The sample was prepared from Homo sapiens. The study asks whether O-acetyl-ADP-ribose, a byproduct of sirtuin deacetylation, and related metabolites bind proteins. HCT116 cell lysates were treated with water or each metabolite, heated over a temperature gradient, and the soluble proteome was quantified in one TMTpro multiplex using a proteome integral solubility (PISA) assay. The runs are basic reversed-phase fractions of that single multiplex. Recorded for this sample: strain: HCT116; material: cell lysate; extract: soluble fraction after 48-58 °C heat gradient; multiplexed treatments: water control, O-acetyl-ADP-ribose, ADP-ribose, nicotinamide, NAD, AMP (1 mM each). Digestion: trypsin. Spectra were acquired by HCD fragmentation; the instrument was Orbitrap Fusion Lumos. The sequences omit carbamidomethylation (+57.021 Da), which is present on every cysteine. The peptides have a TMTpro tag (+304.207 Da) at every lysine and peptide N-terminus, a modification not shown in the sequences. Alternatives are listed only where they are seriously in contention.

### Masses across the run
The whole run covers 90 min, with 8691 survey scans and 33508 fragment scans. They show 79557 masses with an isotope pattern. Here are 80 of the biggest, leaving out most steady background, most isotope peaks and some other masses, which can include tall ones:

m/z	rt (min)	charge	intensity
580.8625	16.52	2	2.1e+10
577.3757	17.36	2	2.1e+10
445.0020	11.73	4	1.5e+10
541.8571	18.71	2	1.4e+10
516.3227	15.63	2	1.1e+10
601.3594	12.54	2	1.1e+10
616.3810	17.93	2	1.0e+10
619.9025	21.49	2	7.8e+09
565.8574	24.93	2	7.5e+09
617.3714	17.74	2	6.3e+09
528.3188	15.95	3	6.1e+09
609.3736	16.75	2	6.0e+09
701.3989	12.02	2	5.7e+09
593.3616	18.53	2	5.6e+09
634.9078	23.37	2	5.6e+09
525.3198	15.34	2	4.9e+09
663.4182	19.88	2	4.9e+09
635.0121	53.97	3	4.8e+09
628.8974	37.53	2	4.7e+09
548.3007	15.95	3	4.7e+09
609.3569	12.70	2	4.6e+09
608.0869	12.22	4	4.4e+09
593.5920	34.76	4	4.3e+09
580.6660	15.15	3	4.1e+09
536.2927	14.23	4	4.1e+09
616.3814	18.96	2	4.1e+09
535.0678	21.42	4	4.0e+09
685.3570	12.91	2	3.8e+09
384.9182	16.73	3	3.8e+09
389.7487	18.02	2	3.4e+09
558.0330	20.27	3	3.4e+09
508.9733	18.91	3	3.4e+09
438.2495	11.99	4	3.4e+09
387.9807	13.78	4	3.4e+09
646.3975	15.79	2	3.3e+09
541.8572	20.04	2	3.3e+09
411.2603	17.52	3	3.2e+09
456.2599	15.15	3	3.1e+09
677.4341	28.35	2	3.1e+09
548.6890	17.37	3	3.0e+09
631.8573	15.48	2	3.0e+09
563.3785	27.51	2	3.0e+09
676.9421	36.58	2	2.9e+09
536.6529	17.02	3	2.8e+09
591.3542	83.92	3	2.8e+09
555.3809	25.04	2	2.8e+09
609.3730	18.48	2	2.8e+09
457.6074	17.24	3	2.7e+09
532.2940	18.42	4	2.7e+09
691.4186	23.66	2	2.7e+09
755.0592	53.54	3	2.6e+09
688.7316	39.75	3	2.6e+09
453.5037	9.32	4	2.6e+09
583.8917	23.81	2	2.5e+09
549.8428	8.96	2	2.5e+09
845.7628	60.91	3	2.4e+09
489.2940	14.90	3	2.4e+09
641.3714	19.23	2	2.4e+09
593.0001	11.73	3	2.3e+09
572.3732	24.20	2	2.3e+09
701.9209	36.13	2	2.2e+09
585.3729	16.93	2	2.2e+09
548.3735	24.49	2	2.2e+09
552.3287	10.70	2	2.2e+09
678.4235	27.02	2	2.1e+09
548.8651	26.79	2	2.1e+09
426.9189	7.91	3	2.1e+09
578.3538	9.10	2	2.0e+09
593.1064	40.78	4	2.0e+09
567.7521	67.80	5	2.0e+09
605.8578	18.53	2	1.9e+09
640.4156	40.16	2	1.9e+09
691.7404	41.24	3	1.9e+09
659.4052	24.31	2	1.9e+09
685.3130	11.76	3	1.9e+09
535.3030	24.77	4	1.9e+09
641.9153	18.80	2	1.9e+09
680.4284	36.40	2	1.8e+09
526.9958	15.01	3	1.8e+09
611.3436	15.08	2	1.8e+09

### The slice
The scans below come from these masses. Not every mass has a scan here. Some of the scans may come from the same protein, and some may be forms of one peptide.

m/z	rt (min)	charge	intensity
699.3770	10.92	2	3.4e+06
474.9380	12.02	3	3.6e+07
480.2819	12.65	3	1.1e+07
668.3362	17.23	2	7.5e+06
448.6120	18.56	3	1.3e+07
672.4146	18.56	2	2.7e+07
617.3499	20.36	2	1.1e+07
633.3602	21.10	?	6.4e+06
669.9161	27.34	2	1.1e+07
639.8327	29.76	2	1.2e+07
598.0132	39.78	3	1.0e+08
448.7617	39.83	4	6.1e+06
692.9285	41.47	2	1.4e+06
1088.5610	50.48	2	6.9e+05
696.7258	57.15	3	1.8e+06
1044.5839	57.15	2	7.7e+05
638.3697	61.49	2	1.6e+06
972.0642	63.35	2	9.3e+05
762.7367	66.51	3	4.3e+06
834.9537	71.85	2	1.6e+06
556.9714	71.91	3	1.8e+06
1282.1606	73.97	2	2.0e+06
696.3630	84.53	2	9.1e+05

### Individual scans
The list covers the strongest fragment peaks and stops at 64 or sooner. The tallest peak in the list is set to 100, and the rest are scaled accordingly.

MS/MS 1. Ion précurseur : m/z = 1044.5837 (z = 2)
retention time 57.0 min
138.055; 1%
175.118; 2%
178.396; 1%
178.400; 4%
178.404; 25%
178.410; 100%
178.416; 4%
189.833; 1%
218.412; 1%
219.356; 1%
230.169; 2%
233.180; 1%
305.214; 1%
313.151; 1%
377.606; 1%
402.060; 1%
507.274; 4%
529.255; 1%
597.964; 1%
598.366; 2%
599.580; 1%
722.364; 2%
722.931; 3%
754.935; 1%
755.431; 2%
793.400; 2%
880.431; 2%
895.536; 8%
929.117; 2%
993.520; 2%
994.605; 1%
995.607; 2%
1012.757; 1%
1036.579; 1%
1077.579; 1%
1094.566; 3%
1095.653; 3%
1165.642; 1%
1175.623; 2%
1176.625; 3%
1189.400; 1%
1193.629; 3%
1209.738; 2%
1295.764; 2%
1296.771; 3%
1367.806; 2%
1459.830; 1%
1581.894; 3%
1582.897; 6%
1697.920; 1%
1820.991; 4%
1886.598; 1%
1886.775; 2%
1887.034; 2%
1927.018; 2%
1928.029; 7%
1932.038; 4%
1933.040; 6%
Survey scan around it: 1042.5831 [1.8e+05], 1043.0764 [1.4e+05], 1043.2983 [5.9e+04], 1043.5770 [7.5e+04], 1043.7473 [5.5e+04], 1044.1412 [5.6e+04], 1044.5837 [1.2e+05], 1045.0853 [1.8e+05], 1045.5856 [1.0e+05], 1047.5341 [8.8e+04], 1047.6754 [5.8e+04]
Possible identities:
1) SDSQASLTVPLSPQVVR	firm
Peak assignments: 175.118 (y1), 305.214 (tag ion), 507.274 (b2), 598.366 (y5), 722.364 (b4), 793.400 (b5), 880.431 (b6), 895.536 (y8), 993.520 (b7), 994.605 (y9), 1094.566 (b8), 1095.653 (y10), 1165.642 (a9), 1175.623 (b9-H2O), 1193.629 (b9), 1295.764 (y12), 1296.771 (y12 13C), 1581.894 (y15)

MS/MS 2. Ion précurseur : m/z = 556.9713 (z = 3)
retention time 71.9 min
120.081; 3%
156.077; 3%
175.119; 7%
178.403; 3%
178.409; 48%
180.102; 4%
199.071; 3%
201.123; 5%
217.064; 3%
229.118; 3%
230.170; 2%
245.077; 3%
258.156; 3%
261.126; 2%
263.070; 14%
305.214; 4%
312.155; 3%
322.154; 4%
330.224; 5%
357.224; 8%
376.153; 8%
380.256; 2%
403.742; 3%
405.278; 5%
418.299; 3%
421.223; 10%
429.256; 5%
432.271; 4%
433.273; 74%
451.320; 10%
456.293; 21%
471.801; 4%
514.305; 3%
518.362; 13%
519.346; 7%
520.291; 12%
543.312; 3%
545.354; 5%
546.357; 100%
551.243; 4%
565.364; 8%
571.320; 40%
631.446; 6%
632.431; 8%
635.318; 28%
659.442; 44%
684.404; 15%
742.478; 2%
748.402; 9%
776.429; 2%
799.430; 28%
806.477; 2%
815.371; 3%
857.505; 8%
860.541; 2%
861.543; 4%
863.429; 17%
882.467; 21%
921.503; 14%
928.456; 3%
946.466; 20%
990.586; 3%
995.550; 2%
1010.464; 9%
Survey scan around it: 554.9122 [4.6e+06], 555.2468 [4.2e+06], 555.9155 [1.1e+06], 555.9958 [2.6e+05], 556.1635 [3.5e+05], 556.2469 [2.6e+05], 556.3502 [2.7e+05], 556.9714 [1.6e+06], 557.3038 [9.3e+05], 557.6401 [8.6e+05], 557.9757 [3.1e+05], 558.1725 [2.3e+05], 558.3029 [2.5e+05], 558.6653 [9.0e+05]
Possible identities:
1) QLLM(ox)DLDVVM(ox)R	firm
Peak assignments: 175.119 (y1), 201.123 (int DL-CO), 229.118 (int DL), 258.156 (y2-CH4SO), 261.126 (int LM(ox)), 263.070 (int M(ox)D), 305.214 (tag ion), 322.154 (y2), 357.224 (y3-CH4SO), 376.153 (int LM(ox)D), 405.278 (a1), 421.223 (y3), 433.273 (b1), 456.293 (y4-CH4SO), 518.362 (a2), 520.291 (y4), 546.357 (b2), 571.320 (y5-CH4SO), 631.446 (a3), 635.318 (y5), 659.442 (b3), 684.404 (y6-CH4SO), 742.478 (b4-CH4SO), 748.402 (y6), 799.430 (y7-CH4SO), 806.477 (b4), 857.505 (b5-CH4SO), 863.429 (y7), 921.503 (b5), 946.466 (y8-CH4SO), 1010.464 (y8)

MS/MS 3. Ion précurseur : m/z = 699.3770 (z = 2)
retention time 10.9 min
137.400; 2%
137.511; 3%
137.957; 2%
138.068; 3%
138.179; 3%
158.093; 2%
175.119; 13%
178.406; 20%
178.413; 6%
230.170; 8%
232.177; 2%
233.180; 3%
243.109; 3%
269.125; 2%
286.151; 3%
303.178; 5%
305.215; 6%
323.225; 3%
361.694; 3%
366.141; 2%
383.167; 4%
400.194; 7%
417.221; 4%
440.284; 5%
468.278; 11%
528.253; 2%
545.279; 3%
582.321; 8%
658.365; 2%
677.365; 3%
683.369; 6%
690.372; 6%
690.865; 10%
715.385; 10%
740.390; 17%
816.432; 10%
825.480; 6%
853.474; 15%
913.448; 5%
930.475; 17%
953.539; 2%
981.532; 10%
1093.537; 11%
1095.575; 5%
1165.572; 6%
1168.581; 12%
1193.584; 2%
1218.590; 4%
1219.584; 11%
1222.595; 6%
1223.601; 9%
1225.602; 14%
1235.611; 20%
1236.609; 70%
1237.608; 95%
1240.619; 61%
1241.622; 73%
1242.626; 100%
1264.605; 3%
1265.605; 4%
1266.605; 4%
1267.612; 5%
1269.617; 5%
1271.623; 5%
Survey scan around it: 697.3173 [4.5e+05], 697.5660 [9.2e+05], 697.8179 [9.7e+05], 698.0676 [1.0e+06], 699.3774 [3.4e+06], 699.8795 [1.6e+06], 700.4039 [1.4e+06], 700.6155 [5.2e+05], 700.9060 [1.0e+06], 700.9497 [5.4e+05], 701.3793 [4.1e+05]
Possible identities:
1) YNTGLQNQR	firm
Peak assignments: 158.093 (y1-NH3), 175.119 (y1), 286.151 (y2-NH3), 303.178 (y2), 305.215 (tag ion), 400.194 (y3-NH3), 417.221 (y3), 440.284 (a1), 468.278 (b1), 528.253 (y4-NH3), 545.279 (y4), 582.321 (b2), 658.365 (y5), 683.369 (b3), 690.372 (parent-H2O^2), 690.865 (parent-NH3^2), 715.385 (y6), 740.390 (b4), 816.432 (y7), 825.480 (a5), 853.474 (b5), 913.448 (y8-NH3), 930.475 (y8), 953.539 (a6), 981.532 (b6), 1095.575 (b7)

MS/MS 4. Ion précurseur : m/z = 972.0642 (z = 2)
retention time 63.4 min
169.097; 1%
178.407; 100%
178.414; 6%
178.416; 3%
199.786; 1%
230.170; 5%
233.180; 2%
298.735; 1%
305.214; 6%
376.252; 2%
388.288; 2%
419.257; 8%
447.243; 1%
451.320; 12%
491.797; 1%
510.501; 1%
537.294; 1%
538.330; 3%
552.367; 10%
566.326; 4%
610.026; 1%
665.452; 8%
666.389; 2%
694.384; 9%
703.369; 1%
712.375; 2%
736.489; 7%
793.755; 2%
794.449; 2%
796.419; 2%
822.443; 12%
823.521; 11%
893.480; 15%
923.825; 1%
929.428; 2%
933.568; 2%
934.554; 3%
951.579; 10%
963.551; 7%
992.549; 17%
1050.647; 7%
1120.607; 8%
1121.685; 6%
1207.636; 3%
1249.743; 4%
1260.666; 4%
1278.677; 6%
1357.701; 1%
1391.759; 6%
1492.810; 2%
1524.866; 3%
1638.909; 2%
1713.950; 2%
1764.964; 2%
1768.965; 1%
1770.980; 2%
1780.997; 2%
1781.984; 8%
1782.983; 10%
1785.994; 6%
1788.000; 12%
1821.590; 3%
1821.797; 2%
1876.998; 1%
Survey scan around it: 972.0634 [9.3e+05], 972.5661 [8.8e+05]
Possible identities:
1) NFQQAVQSALTK	firm
Peak assignments: 305.214 (tag ion), 419.257 (b1), 451.320 (y1), 538.330 (a2), 552.367 (y2), 566.326 (b2), 665.452 (y3), 666.389 (a3), 694.384 (b3), 736.489 (y4), 794.449 (a4), 822.443 (b4), 823.521 (y5), 893.480 (b5), 933.568 (y6-H2O), 934.554 (y6-NH3), 951.579 (y6), 963.551 (parent-NH3^2), 992.549 (b6), 1050.647 (y7), 1120.607 (b7), 1121.685 (y8), 1207.636 (b8), 1249.743 (y9), 1260.666 (b9-H2O), 1278.677 (b9), 1391.759 (b10), 1492.810 (b11), 1524.866 (y11)

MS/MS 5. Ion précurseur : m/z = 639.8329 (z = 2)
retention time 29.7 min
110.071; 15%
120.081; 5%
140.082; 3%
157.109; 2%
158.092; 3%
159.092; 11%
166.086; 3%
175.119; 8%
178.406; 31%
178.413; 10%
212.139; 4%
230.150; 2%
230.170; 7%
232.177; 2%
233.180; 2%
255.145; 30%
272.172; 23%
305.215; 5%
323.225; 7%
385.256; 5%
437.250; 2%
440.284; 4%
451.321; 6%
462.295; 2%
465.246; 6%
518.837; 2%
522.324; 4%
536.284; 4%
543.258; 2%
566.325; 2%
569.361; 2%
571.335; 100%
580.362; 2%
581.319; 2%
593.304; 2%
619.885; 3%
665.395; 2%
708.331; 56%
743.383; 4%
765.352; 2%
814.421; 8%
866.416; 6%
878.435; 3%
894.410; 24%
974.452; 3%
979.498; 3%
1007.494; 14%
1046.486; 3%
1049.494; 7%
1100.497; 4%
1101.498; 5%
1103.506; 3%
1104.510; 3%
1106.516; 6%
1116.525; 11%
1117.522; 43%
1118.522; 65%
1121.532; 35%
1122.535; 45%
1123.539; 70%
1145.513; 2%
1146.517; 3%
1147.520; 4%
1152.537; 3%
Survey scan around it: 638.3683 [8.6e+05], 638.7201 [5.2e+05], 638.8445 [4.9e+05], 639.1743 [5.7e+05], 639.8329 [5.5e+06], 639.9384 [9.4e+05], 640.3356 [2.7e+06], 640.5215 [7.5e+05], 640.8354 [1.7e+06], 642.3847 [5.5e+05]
Possible identities:
1) CAGDWLPR	firm
Peak assignments: 157.109 (y1-H2O), 158.092 (y1-NH3), 159.092 (Imm-W), 175.119 (y1), 255.145 (y2-NH3), 272.172 (y2), 305.215 (tag ion), 385.256 (y3), 437.250 (a1), 465.246 (b1), 536.284 (b2), 571.335 (y4), 593.304 (b3), 708.331 (b4), 743.383 (y6), 814.421 (y7), 866.416 (a5), 894.410 (b5), 979.498 (a6), 1007.494 (b6)

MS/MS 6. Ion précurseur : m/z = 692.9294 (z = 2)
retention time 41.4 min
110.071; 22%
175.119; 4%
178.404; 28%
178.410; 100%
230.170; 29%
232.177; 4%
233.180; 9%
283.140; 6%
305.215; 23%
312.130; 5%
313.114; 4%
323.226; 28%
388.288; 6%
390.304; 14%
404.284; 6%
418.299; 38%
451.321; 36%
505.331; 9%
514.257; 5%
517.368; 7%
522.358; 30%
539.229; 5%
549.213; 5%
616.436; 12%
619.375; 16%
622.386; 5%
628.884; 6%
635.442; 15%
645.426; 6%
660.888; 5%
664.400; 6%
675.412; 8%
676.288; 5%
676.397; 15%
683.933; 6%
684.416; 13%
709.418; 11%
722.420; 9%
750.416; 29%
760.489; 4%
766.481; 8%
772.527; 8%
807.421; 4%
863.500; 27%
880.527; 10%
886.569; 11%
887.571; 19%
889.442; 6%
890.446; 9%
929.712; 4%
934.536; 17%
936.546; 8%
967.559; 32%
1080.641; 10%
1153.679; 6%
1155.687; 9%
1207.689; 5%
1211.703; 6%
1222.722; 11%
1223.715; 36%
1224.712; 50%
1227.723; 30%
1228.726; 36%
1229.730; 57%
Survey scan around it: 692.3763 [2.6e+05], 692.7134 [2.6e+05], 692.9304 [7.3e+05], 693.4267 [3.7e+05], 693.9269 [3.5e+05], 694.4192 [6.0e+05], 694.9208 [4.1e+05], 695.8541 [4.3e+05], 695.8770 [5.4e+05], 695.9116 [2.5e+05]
Possible identities:
1) ISNMIAK	firm
Peak assignments: 305.215 (tag ion), 390.304 (a1), 418.299 (b1), 451.321 (y1), 505.331 (b2), 522.358 (y2), 619.375 (b3), 635.442 (y3), 684.416 (parent-NH3^2), 722.420 (a4), 750.416 (b4), 766.481 (y4), 863.500 (b5), 880.527 (y5), 934.536 (b6), 967.559 (y6)

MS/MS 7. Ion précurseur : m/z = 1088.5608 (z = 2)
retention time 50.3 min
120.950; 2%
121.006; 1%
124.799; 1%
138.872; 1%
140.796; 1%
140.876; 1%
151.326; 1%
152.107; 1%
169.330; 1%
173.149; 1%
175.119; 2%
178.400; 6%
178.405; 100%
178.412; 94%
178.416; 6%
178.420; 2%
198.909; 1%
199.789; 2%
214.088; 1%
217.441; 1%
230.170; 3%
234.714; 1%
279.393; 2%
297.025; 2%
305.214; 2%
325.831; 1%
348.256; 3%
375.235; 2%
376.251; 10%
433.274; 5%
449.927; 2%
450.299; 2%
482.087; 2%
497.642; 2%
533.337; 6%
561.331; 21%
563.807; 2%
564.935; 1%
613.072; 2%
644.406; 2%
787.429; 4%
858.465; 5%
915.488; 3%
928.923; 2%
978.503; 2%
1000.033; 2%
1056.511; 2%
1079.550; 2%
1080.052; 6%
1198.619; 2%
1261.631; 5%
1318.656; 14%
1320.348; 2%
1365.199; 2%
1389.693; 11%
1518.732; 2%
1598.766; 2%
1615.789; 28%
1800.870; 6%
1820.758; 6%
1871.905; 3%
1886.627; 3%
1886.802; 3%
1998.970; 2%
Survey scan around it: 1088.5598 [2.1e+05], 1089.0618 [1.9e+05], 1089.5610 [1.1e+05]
Possible identities:
1) AGQPEAGPWSCSGVILSR	firm
Peak assignments: 175.119 (y1), 305.214 (tag ion), 348.256 (a1), 375.235 (y3), 376.251 (b1), 433.274 (b2), 533.337 (a3), 561.331 (b3), 644.406 (y6), 787.429 (b5), 858.465 (b6), 915.488 (b7), 978.503 (y9), 1079.550 (parent-H2O^2), 1080.052 (parent-NH3^2), 1198.619 (b9), 1261.631 (y11), 1318.656 (y12), 1389.693 (y13), 1518.732 (y14), 1598.766 (y15-NH3), 1615.789 (y15), 1800.870 (y17)

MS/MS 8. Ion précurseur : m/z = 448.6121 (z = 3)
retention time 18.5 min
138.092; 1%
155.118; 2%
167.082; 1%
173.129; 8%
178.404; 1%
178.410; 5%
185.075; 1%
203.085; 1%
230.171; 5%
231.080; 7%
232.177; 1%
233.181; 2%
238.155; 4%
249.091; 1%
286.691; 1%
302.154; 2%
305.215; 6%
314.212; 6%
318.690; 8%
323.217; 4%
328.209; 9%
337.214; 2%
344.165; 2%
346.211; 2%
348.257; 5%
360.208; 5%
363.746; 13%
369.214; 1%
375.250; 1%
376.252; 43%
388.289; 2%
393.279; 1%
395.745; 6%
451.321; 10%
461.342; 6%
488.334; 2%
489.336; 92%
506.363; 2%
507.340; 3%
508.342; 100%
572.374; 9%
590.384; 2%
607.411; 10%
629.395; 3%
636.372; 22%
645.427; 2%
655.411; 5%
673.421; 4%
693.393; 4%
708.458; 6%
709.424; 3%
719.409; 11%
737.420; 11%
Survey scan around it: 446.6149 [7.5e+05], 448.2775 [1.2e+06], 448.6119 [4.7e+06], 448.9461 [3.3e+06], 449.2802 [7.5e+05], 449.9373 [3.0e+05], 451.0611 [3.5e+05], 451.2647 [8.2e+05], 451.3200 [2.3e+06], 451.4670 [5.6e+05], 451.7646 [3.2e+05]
Possible identities:
1) ALM(ox)TVGK	firm
Peak assignments: 231.080 (int M(ox)T-H2O), 249.091 (int M(ox)T), 305.215 (tag ion), 348.257 (a1), 376.252 (b1), 451.321 (y1), 461.342 (a2), 489.336 (b2), 508.342 (y2), 572.374 (b3-CH4SO), 590.384 (y3-NH3), 607.411 (y3), 636.372 (b3), 673.421 (b4-CH4SO), 708.458 (y4), 709.424 (a4), 719.409 (b4-H2O), 737.420 (b4)

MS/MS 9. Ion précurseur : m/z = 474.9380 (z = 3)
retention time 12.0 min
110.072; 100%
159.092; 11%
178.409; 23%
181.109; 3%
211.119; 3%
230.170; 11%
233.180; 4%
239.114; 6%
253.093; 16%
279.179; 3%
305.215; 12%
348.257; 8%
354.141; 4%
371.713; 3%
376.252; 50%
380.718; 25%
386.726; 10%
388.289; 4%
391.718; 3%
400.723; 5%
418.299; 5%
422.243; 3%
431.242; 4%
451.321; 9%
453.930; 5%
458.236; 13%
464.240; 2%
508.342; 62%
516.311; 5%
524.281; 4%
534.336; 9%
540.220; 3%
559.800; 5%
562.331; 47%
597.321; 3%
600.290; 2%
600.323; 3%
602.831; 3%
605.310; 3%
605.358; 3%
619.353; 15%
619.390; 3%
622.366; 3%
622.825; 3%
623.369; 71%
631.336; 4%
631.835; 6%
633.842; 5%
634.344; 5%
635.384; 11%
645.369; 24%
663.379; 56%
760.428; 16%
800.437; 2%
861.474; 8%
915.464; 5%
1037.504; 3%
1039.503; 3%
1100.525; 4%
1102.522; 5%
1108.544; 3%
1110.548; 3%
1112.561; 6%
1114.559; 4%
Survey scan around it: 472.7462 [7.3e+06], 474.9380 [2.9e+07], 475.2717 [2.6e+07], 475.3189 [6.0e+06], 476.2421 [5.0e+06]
Possible identities:
1) AWTHDGK	firm
Peak assignments: 110.072 (Imm-H), 159.092 (Imm-W), 211.119 (int TH-CO), 239.114 (int TH), 253.093 (int HD), 305.215 (tag ion), 348.257 (a1), 354.141 (int THD), 371.713 (y4-H2O^2), 376.252 (b1), 380.718 (y4^2), 391.718 (b4-H2O^2), 400.723 (b4^2), 431.242 (y5^2), 451.321 (y1), 458.236 (b5^2), 508.342 (y2), 524.281 (y6^2), 534.336 (a2), 540.220 (int WTHD), 562.331 (b2), 605.358 (y3-H2O), 623.369 (y3), 635.384 (a3), 645.369 (b3-H2O), 663.379 (b3), 760.428 (y4), 800.437 (b4), 861.474 (y5), 915.464 (b5)

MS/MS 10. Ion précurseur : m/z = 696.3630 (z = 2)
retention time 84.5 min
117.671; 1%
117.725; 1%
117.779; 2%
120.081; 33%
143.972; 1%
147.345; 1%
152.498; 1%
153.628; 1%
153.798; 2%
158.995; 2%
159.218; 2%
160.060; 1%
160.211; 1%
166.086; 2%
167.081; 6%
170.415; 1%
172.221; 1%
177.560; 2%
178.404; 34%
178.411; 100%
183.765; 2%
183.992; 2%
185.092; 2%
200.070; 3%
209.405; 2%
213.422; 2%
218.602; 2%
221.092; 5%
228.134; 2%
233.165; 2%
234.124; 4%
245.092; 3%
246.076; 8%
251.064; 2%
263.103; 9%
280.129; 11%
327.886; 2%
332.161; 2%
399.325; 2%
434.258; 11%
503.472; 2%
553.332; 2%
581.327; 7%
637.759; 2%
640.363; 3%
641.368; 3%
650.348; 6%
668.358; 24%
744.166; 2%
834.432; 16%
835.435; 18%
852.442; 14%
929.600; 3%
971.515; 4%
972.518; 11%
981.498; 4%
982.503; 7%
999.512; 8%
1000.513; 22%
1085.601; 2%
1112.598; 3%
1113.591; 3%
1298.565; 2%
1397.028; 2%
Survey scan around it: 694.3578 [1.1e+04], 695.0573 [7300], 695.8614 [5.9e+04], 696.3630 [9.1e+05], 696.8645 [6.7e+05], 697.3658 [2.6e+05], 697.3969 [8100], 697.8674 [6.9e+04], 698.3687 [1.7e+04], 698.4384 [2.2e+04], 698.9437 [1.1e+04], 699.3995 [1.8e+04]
Possible identities:
1) EFSPSFINF	firm
Peak assignments: 120.081 (Imm-F), 166.086 (y1), 263.103 (y2-NH3), 280.129 (y2), 332.161 (int FSP), 434.258 (b1), 553.332 (a2), 581.327 (b2), 640.363 (a3), 650.348 (b3-H2O), 668.358 (b3), 834.432 (b5-H2O), 852.442 (b5), 971.515 (a6), 981.498 (b6-H2O), 999.512 (b6), 1112.598 (b7)

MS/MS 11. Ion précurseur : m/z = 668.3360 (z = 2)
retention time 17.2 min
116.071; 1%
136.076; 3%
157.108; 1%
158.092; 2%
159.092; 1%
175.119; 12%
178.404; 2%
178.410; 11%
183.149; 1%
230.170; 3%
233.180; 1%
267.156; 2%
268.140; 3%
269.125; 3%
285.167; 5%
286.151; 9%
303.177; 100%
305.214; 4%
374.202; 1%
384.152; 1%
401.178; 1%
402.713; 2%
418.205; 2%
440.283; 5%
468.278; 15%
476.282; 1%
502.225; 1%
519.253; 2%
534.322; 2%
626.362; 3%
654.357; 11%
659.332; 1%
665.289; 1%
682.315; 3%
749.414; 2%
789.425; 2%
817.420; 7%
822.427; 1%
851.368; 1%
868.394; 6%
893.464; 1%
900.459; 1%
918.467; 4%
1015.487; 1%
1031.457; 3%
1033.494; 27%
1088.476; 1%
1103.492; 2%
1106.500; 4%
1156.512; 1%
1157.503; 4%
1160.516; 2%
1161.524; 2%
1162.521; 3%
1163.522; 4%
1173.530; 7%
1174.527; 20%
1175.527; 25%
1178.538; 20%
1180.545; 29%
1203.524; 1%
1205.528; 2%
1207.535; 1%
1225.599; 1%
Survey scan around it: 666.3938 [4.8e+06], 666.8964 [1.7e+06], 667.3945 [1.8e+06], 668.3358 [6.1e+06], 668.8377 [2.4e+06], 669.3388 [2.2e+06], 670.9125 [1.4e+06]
Possible identities:
1) YWYTDQR	firm
Peak assignments: 136.076 (Imm-Y), 157.108 (y1-H2O), 158.092 (y1-NH3), 159.092 (Imm-W), 175.119 (y1), 285.167 (y2-H2O), 286.151 (y2-NH3), 303.177 (y2), 305.214 (tag ion), 401.178 (y3-NH3), 418.205 (y3), 440.283 (a1), 468.278 (b1), 502.225 (y4-NH3), 519.253 (y4), 626.362 (a2), 654.357 (b2), 659.332 (parent-H2O^2), 665.289 (y5-NH3), 682.315 (y5), 789.425 (a3), 817.420 (b3), 851.368 (y6-NH3), 868.394 (y6), 900.459 (b4-H2O), 918.467 (b4), 1015.487 (b5-H2O), 1033.494 (b5)

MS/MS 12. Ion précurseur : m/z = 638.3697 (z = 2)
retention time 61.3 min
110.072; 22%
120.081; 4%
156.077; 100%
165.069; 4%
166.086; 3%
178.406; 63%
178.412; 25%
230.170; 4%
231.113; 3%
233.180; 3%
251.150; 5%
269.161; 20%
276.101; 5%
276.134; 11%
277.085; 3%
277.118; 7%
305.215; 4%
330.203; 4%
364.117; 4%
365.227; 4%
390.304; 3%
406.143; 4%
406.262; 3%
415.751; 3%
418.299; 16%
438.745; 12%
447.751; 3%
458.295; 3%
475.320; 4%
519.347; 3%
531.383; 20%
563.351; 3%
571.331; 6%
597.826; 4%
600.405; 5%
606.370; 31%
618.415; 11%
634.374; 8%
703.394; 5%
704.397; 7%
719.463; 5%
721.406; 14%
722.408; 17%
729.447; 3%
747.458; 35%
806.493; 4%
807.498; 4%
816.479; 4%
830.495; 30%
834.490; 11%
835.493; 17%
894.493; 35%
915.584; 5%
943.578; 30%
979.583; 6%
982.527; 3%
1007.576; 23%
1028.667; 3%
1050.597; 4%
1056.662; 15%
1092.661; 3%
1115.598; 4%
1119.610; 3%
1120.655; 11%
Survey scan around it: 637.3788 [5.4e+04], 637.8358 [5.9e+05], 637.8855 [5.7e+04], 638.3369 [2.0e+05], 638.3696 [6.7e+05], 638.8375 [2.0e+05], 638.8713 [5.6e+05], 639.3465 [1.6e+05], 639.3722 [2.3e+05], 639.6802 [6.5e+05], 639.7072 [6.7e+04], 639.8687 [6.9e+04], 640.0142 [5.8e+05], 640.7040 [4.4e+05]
Possible identities:
1) LLSEM(ox)LLH	firm
Peak assignments: 110.072 (Imm-H), 156.077 (y1), 251.150 (y2-H2O), 269.161 (y2), 277.085 (int EM(ox)), 305.215 (tag ion), 364.117 (int SEM(ox)), 390.304 (a1), 418.299 (b1), 531.383 (b2), 600.405 (b3-H2O), 606.370 (parent-CH4SO^2), 618.415 (b3), 719.463 (a4), 729.447 (b4-H2O), 747.458 (b4), 830.495 (b5-CH4SO), 894.493 (b5), 943.578 (b6-CH4SO), 979.583 (a6), 1007.576 (b6), 1056.662 (b7-CH4SO), 1092.661 (a7), 1120.655 (b7)

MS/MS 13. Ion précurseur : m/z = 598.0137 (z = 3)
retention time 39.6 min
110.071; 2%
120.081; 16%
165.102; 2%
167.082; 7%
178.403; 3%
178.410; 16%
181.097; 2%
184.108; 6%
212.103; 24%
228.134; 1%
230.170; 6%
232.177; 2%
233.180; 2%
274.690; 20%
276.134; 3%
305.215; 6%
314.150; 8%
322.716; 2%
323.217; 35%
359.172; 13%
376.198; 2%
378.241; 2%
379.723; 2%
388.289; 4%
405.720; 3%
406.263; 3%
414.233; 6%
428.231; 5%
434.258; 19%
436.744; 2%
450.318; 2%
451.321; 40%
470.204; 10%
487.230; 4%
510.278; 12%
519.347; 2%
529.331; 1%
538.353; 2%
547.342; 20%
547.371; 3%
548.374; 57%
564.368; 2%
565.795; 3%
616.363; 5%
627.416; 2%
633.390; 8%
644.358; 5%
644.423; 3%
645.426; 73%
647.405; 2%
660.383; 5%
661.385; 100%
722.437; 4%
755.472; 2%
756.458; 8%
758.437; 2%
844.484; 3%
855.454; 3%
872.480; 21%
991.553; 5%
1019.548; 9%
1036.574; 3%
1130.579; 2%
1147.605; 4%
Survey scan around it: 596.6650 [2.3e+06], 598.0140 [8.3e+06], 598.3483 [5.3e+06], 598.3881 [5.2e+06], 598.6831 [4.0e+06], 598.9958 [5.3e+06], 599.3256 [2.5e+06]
Possible identities:
1) ELNPNFQPPK	firm
Peak assignments: 120.081 (Imm-F), 184.108 (int NP-CO), 212.103 (int NP), 228.134 (int LN), 274.690 (y2^2), 276.134 (int FQ), 305.215 (tag ion), 323.217 (y3^2), 359.172 (int PNF), 406.263 (a1), 434.258 (b1), 451.321 (y1), 487.230 (int PNFQ), 519.347 (a2), 529.331 (b2-H2O), 547.342 (b2), 548.374 (y2), 627.416 (y3-H2O), 633.390 (a3), 644.358 (b3-NH3), 645.426 (y3), 661.385 (b3), 755.472 (y4-H2O), 756.458 (y4-NH3), 758.437 (b4), 844.484 (a5), 855.454 (b5-NH3), 872.480 (b5), 991.553 (a6), 1019.548 (b6), 1130.579 (b7-NH3), 1147.605 (b7)

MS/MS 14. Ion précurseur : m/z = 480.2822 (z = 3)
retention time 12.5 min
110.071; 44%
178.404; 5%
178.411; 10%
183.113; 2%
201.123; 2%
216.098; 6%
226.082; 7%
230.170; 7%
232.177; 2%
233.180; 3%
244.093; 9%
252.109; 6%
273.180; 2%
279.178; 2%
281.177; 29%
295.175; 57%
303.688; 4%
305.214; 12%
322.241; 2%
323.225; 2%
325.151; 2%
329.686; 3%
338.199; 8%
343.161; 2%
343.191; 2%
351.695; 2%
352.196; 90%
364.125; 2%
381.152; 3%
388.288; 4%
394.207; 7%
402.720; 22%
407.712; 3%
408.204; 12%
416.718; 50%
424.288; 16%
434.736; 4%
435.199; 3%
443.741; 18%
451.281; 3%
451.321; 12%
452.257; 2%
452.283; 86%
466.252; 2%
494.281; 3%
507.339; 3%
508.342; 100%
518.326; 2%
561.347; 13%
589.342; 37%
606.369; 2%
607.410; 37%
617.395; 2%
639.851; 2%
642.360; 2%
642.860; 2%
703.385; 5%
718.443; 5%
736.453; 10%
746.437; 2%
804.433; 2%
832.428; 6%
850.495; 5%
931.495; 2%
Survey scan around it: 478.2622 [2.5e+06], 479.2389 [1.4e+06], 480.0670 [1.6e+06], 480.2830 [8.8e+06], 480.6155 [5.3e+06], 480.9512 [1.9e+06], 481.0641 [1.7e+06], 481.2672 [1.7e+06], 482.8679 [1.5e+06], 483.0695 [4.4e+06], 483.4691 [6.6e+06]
Possible identities:
1) FHNEVGK	firm
Peak assignments: 110.071 (Imm-H), 216.098 (int NE-CO), 226.082 (int NE-H2O), 244.093 (int NE), 252.109 (int HN), 295.175 (b2^2), 305.214 (tag ion), 325.151 (int NEV-H2O), 343.161 (int NEV), 343.191 (b3-H2O^2), 352.196 (b3^2), 381.152 (int HNE), 407.712 (b4-H2O^2), 408.204 (b4-NH3^2), 416.718 (b4^2), 424.288 (a1), 451.321 (y1), 452.283 (b1), 466.252 (b5^2), 494.281 (y6^2), 508.342 (y2), 561.347 (a2), 589.342 (b2), 607.410 (y3), 703.385 (b3), 718.443 (y4-H2O), 736.453 (y4), 804.433 (a4), 832.428 (b4), 850.495 (y5), 931.495 (b5)

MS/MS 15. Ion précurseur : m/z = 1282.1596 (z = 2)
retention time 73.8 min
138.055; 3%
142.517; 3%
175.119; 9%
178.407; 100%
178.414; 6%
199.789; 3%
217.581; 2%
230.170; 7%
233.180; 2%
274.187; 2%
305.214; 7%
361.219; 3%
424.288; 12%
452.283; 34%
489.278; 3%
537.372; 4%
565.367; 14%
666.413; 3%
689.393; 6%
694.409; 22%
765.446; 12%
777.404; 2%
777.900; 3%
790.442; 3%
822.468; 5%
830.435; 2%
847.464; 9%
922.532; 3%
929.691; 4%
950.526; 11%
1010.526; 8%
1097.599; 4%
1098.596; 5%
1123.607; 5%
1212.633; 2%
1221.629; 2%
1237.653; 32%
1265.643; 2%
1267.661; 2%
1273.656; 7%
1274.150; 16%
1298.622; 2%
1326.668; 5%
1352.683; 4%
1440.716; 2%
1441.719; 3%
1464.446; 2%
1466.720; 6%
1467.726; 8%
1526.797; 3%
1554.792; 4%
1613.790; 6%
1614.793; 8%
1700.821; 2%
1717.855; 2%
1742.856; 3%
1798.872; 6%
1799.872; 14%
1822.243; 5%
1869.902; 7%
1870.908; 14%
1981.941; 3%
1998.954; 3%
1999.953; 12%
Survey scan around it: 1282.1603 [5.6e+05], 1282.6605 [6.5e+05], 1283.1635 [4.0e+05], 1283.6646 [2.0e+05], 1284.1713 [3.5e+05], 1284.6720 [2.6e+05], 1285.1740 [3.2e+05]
Possible identities:
1) FIEAGQFNDNLYGTSIQSVR	firm
Peak assignments: 175.119 (y1), 274.187 (y2), 305.214 (tag ion), 361.219 (y3), 424.288 (a1), 452.283 (b1), 489.278 (y4), 537.372 (a2), 565.367 (b2), 666.413 (a3), 689.393 (y6), 694.409 (b3), 765.446 (b4), 790.442 (y7), 822.468 (b5), 830.435 (y8-NH3), 847.464 (y8), 922.532 (a6), 950.526 (b6), 1010.526 (y9), 1097.599 (b7), 1098.596 (b7 13C), 1123.607 (y10), 1237.653 (y11), 1273.656 (parent-NH3^2), 1274.150 (parent-NH3^2 13C), 1326.668 (b9), 1352.683 (y12), 1440.716 (b10), 1441.719 (b10 13C), 1466.720 (y13), 1467.726 (y13 13C), 1613.790 (y14), 1614.793 (y14 13C), 1798.872 (y16), 1869.902 (y17), 1870.908 (y17 13C), 1981.941 (y18-NH3), 1998.954 (y18)

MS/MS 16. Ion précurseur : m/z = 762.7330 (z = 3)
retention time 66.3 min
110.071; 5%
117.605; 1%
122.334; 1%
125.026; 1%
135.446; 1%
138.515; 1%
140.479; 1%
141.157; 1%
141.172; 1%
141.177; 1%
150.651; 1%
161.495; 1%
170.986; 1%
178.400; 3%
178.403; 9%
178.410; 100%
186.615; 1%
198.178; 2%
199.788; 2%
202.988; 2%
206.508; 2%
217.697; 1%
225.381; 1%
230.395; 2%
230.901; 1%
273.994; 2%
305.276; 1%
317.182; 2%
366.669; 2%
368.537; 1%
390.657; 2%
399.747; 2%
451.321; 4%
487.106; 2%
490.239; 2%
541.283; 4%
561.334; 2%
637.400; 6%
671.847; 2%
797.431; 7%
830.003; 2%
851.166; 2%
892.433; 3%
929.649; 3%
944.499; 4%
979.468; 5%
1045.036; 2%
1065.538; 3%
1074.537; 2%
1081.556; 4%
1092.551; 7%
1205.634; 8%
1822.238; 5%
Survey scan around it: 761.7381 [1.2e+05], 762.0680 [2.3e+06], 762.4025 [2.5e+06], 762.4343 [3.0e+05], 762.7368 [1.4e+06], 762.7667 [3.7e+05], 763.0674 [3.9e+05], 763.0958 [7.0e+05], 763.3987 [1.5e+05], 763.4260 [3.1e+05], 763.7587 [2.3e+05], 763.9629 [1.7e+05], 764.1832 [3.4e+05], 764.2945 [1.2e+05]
Possible identities:
1) QQTDDSLIHFCWK	firm
Peak assignments: 110.071 (Imm-H), 451.321 (y1), 541.283 (y5^2), 561.334 (b2), 637.400 (y2), 671.847 (b9^2), 797.431 (y3), 892.433 (b5), 944.499 (y4), 979.468 (b6), 1074.537 (b7-H2O), 1081.556 (y5), 1092.551 (b7), 1205.634 (b8)

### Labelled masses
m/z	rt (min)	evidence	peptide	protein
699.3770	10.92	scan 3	YNTGLQNQR	PREP
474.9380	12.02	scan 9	AWTHDGK	PREP
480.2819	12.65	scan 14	FHNEVGK	GGA3
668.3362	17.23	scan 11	YWYTDQR	NARS1
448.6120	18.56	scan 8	ALM(ox)TVGK	NARS1
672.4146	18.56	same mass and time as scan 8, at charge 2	ALM(ox)TVGK	NARS1
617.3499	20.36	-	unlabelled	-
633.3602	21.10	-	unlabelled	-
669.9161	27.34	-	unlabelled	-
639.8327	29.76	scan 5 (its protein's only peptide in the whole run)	CAGDWLPR	ALG2 (rests on one peptide)
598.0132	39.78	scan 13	ELNPNFQPPK	NARS1
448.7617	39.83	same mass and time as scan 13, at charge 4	ELNPNFQPPK	NARS1
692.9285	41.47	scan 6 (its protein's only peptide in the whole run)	ISNMIAK	HUS1 (rests on one peptide)
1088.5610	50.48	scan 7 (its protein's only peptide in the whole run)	AGQPEAGPWSCSGVILSR	TYSND1 (rests on one peptide)
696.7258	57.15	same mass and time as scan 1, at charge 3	SDSQASLTVPLSPQVVR	SMCR8
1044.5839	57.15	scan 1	SDSQASLTVPLSPQVVR	SMCR8
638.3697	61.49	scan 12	LLSEM(ox)LLH	GGA3
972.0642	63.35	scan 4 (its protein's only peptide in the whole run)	NFQQAVQSALTK	TP53BP2 (rests on one peptide)
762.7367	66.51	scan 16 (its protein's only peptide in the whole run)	QQTDDSLIHFCWK	ADRM1 (rests on one peptide)
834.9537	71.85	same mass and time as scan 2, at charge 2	QLLM(ox)DLDVVM(ox)R	MAP2K4
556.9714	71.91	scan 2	QLLM(ox)DLDVVM(ox)R	MAP2K4
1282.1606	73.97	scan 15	FIEAGQFNDNLYGTSIQSVR	DLG3
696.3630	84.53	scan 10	EFSPSFINF	MAP2K4

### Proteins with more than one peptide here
- Scans 2 and 10: 2 peptides of Dual specificity mitogen-activated protein kinase kinase 4 (MAP2K4, P45985). These scans cover residues 144-154 and 335-343 of its 399 residues.
- Scans 3 and 9: 2 peptides of Prolyl endopeptidase (PREP, P48147). These scans cover residues 90-98 and 177-183 of its 710 residues.
- Scans 8, 11 and 13: 3 peptides of Asparagine--tRNA ligase, cytoplasmic (NARS1, O43776). These scans cover residues 32-38, 376-385 and 500-506 of its 548 residues.
- Scans 12 and 14: 2 peptides of ADP-ribosylation factor-binding protein GGA3 (GGA3, Q9NZ52). These scans cover residues 80-86 and 227-234 of its 723 residues.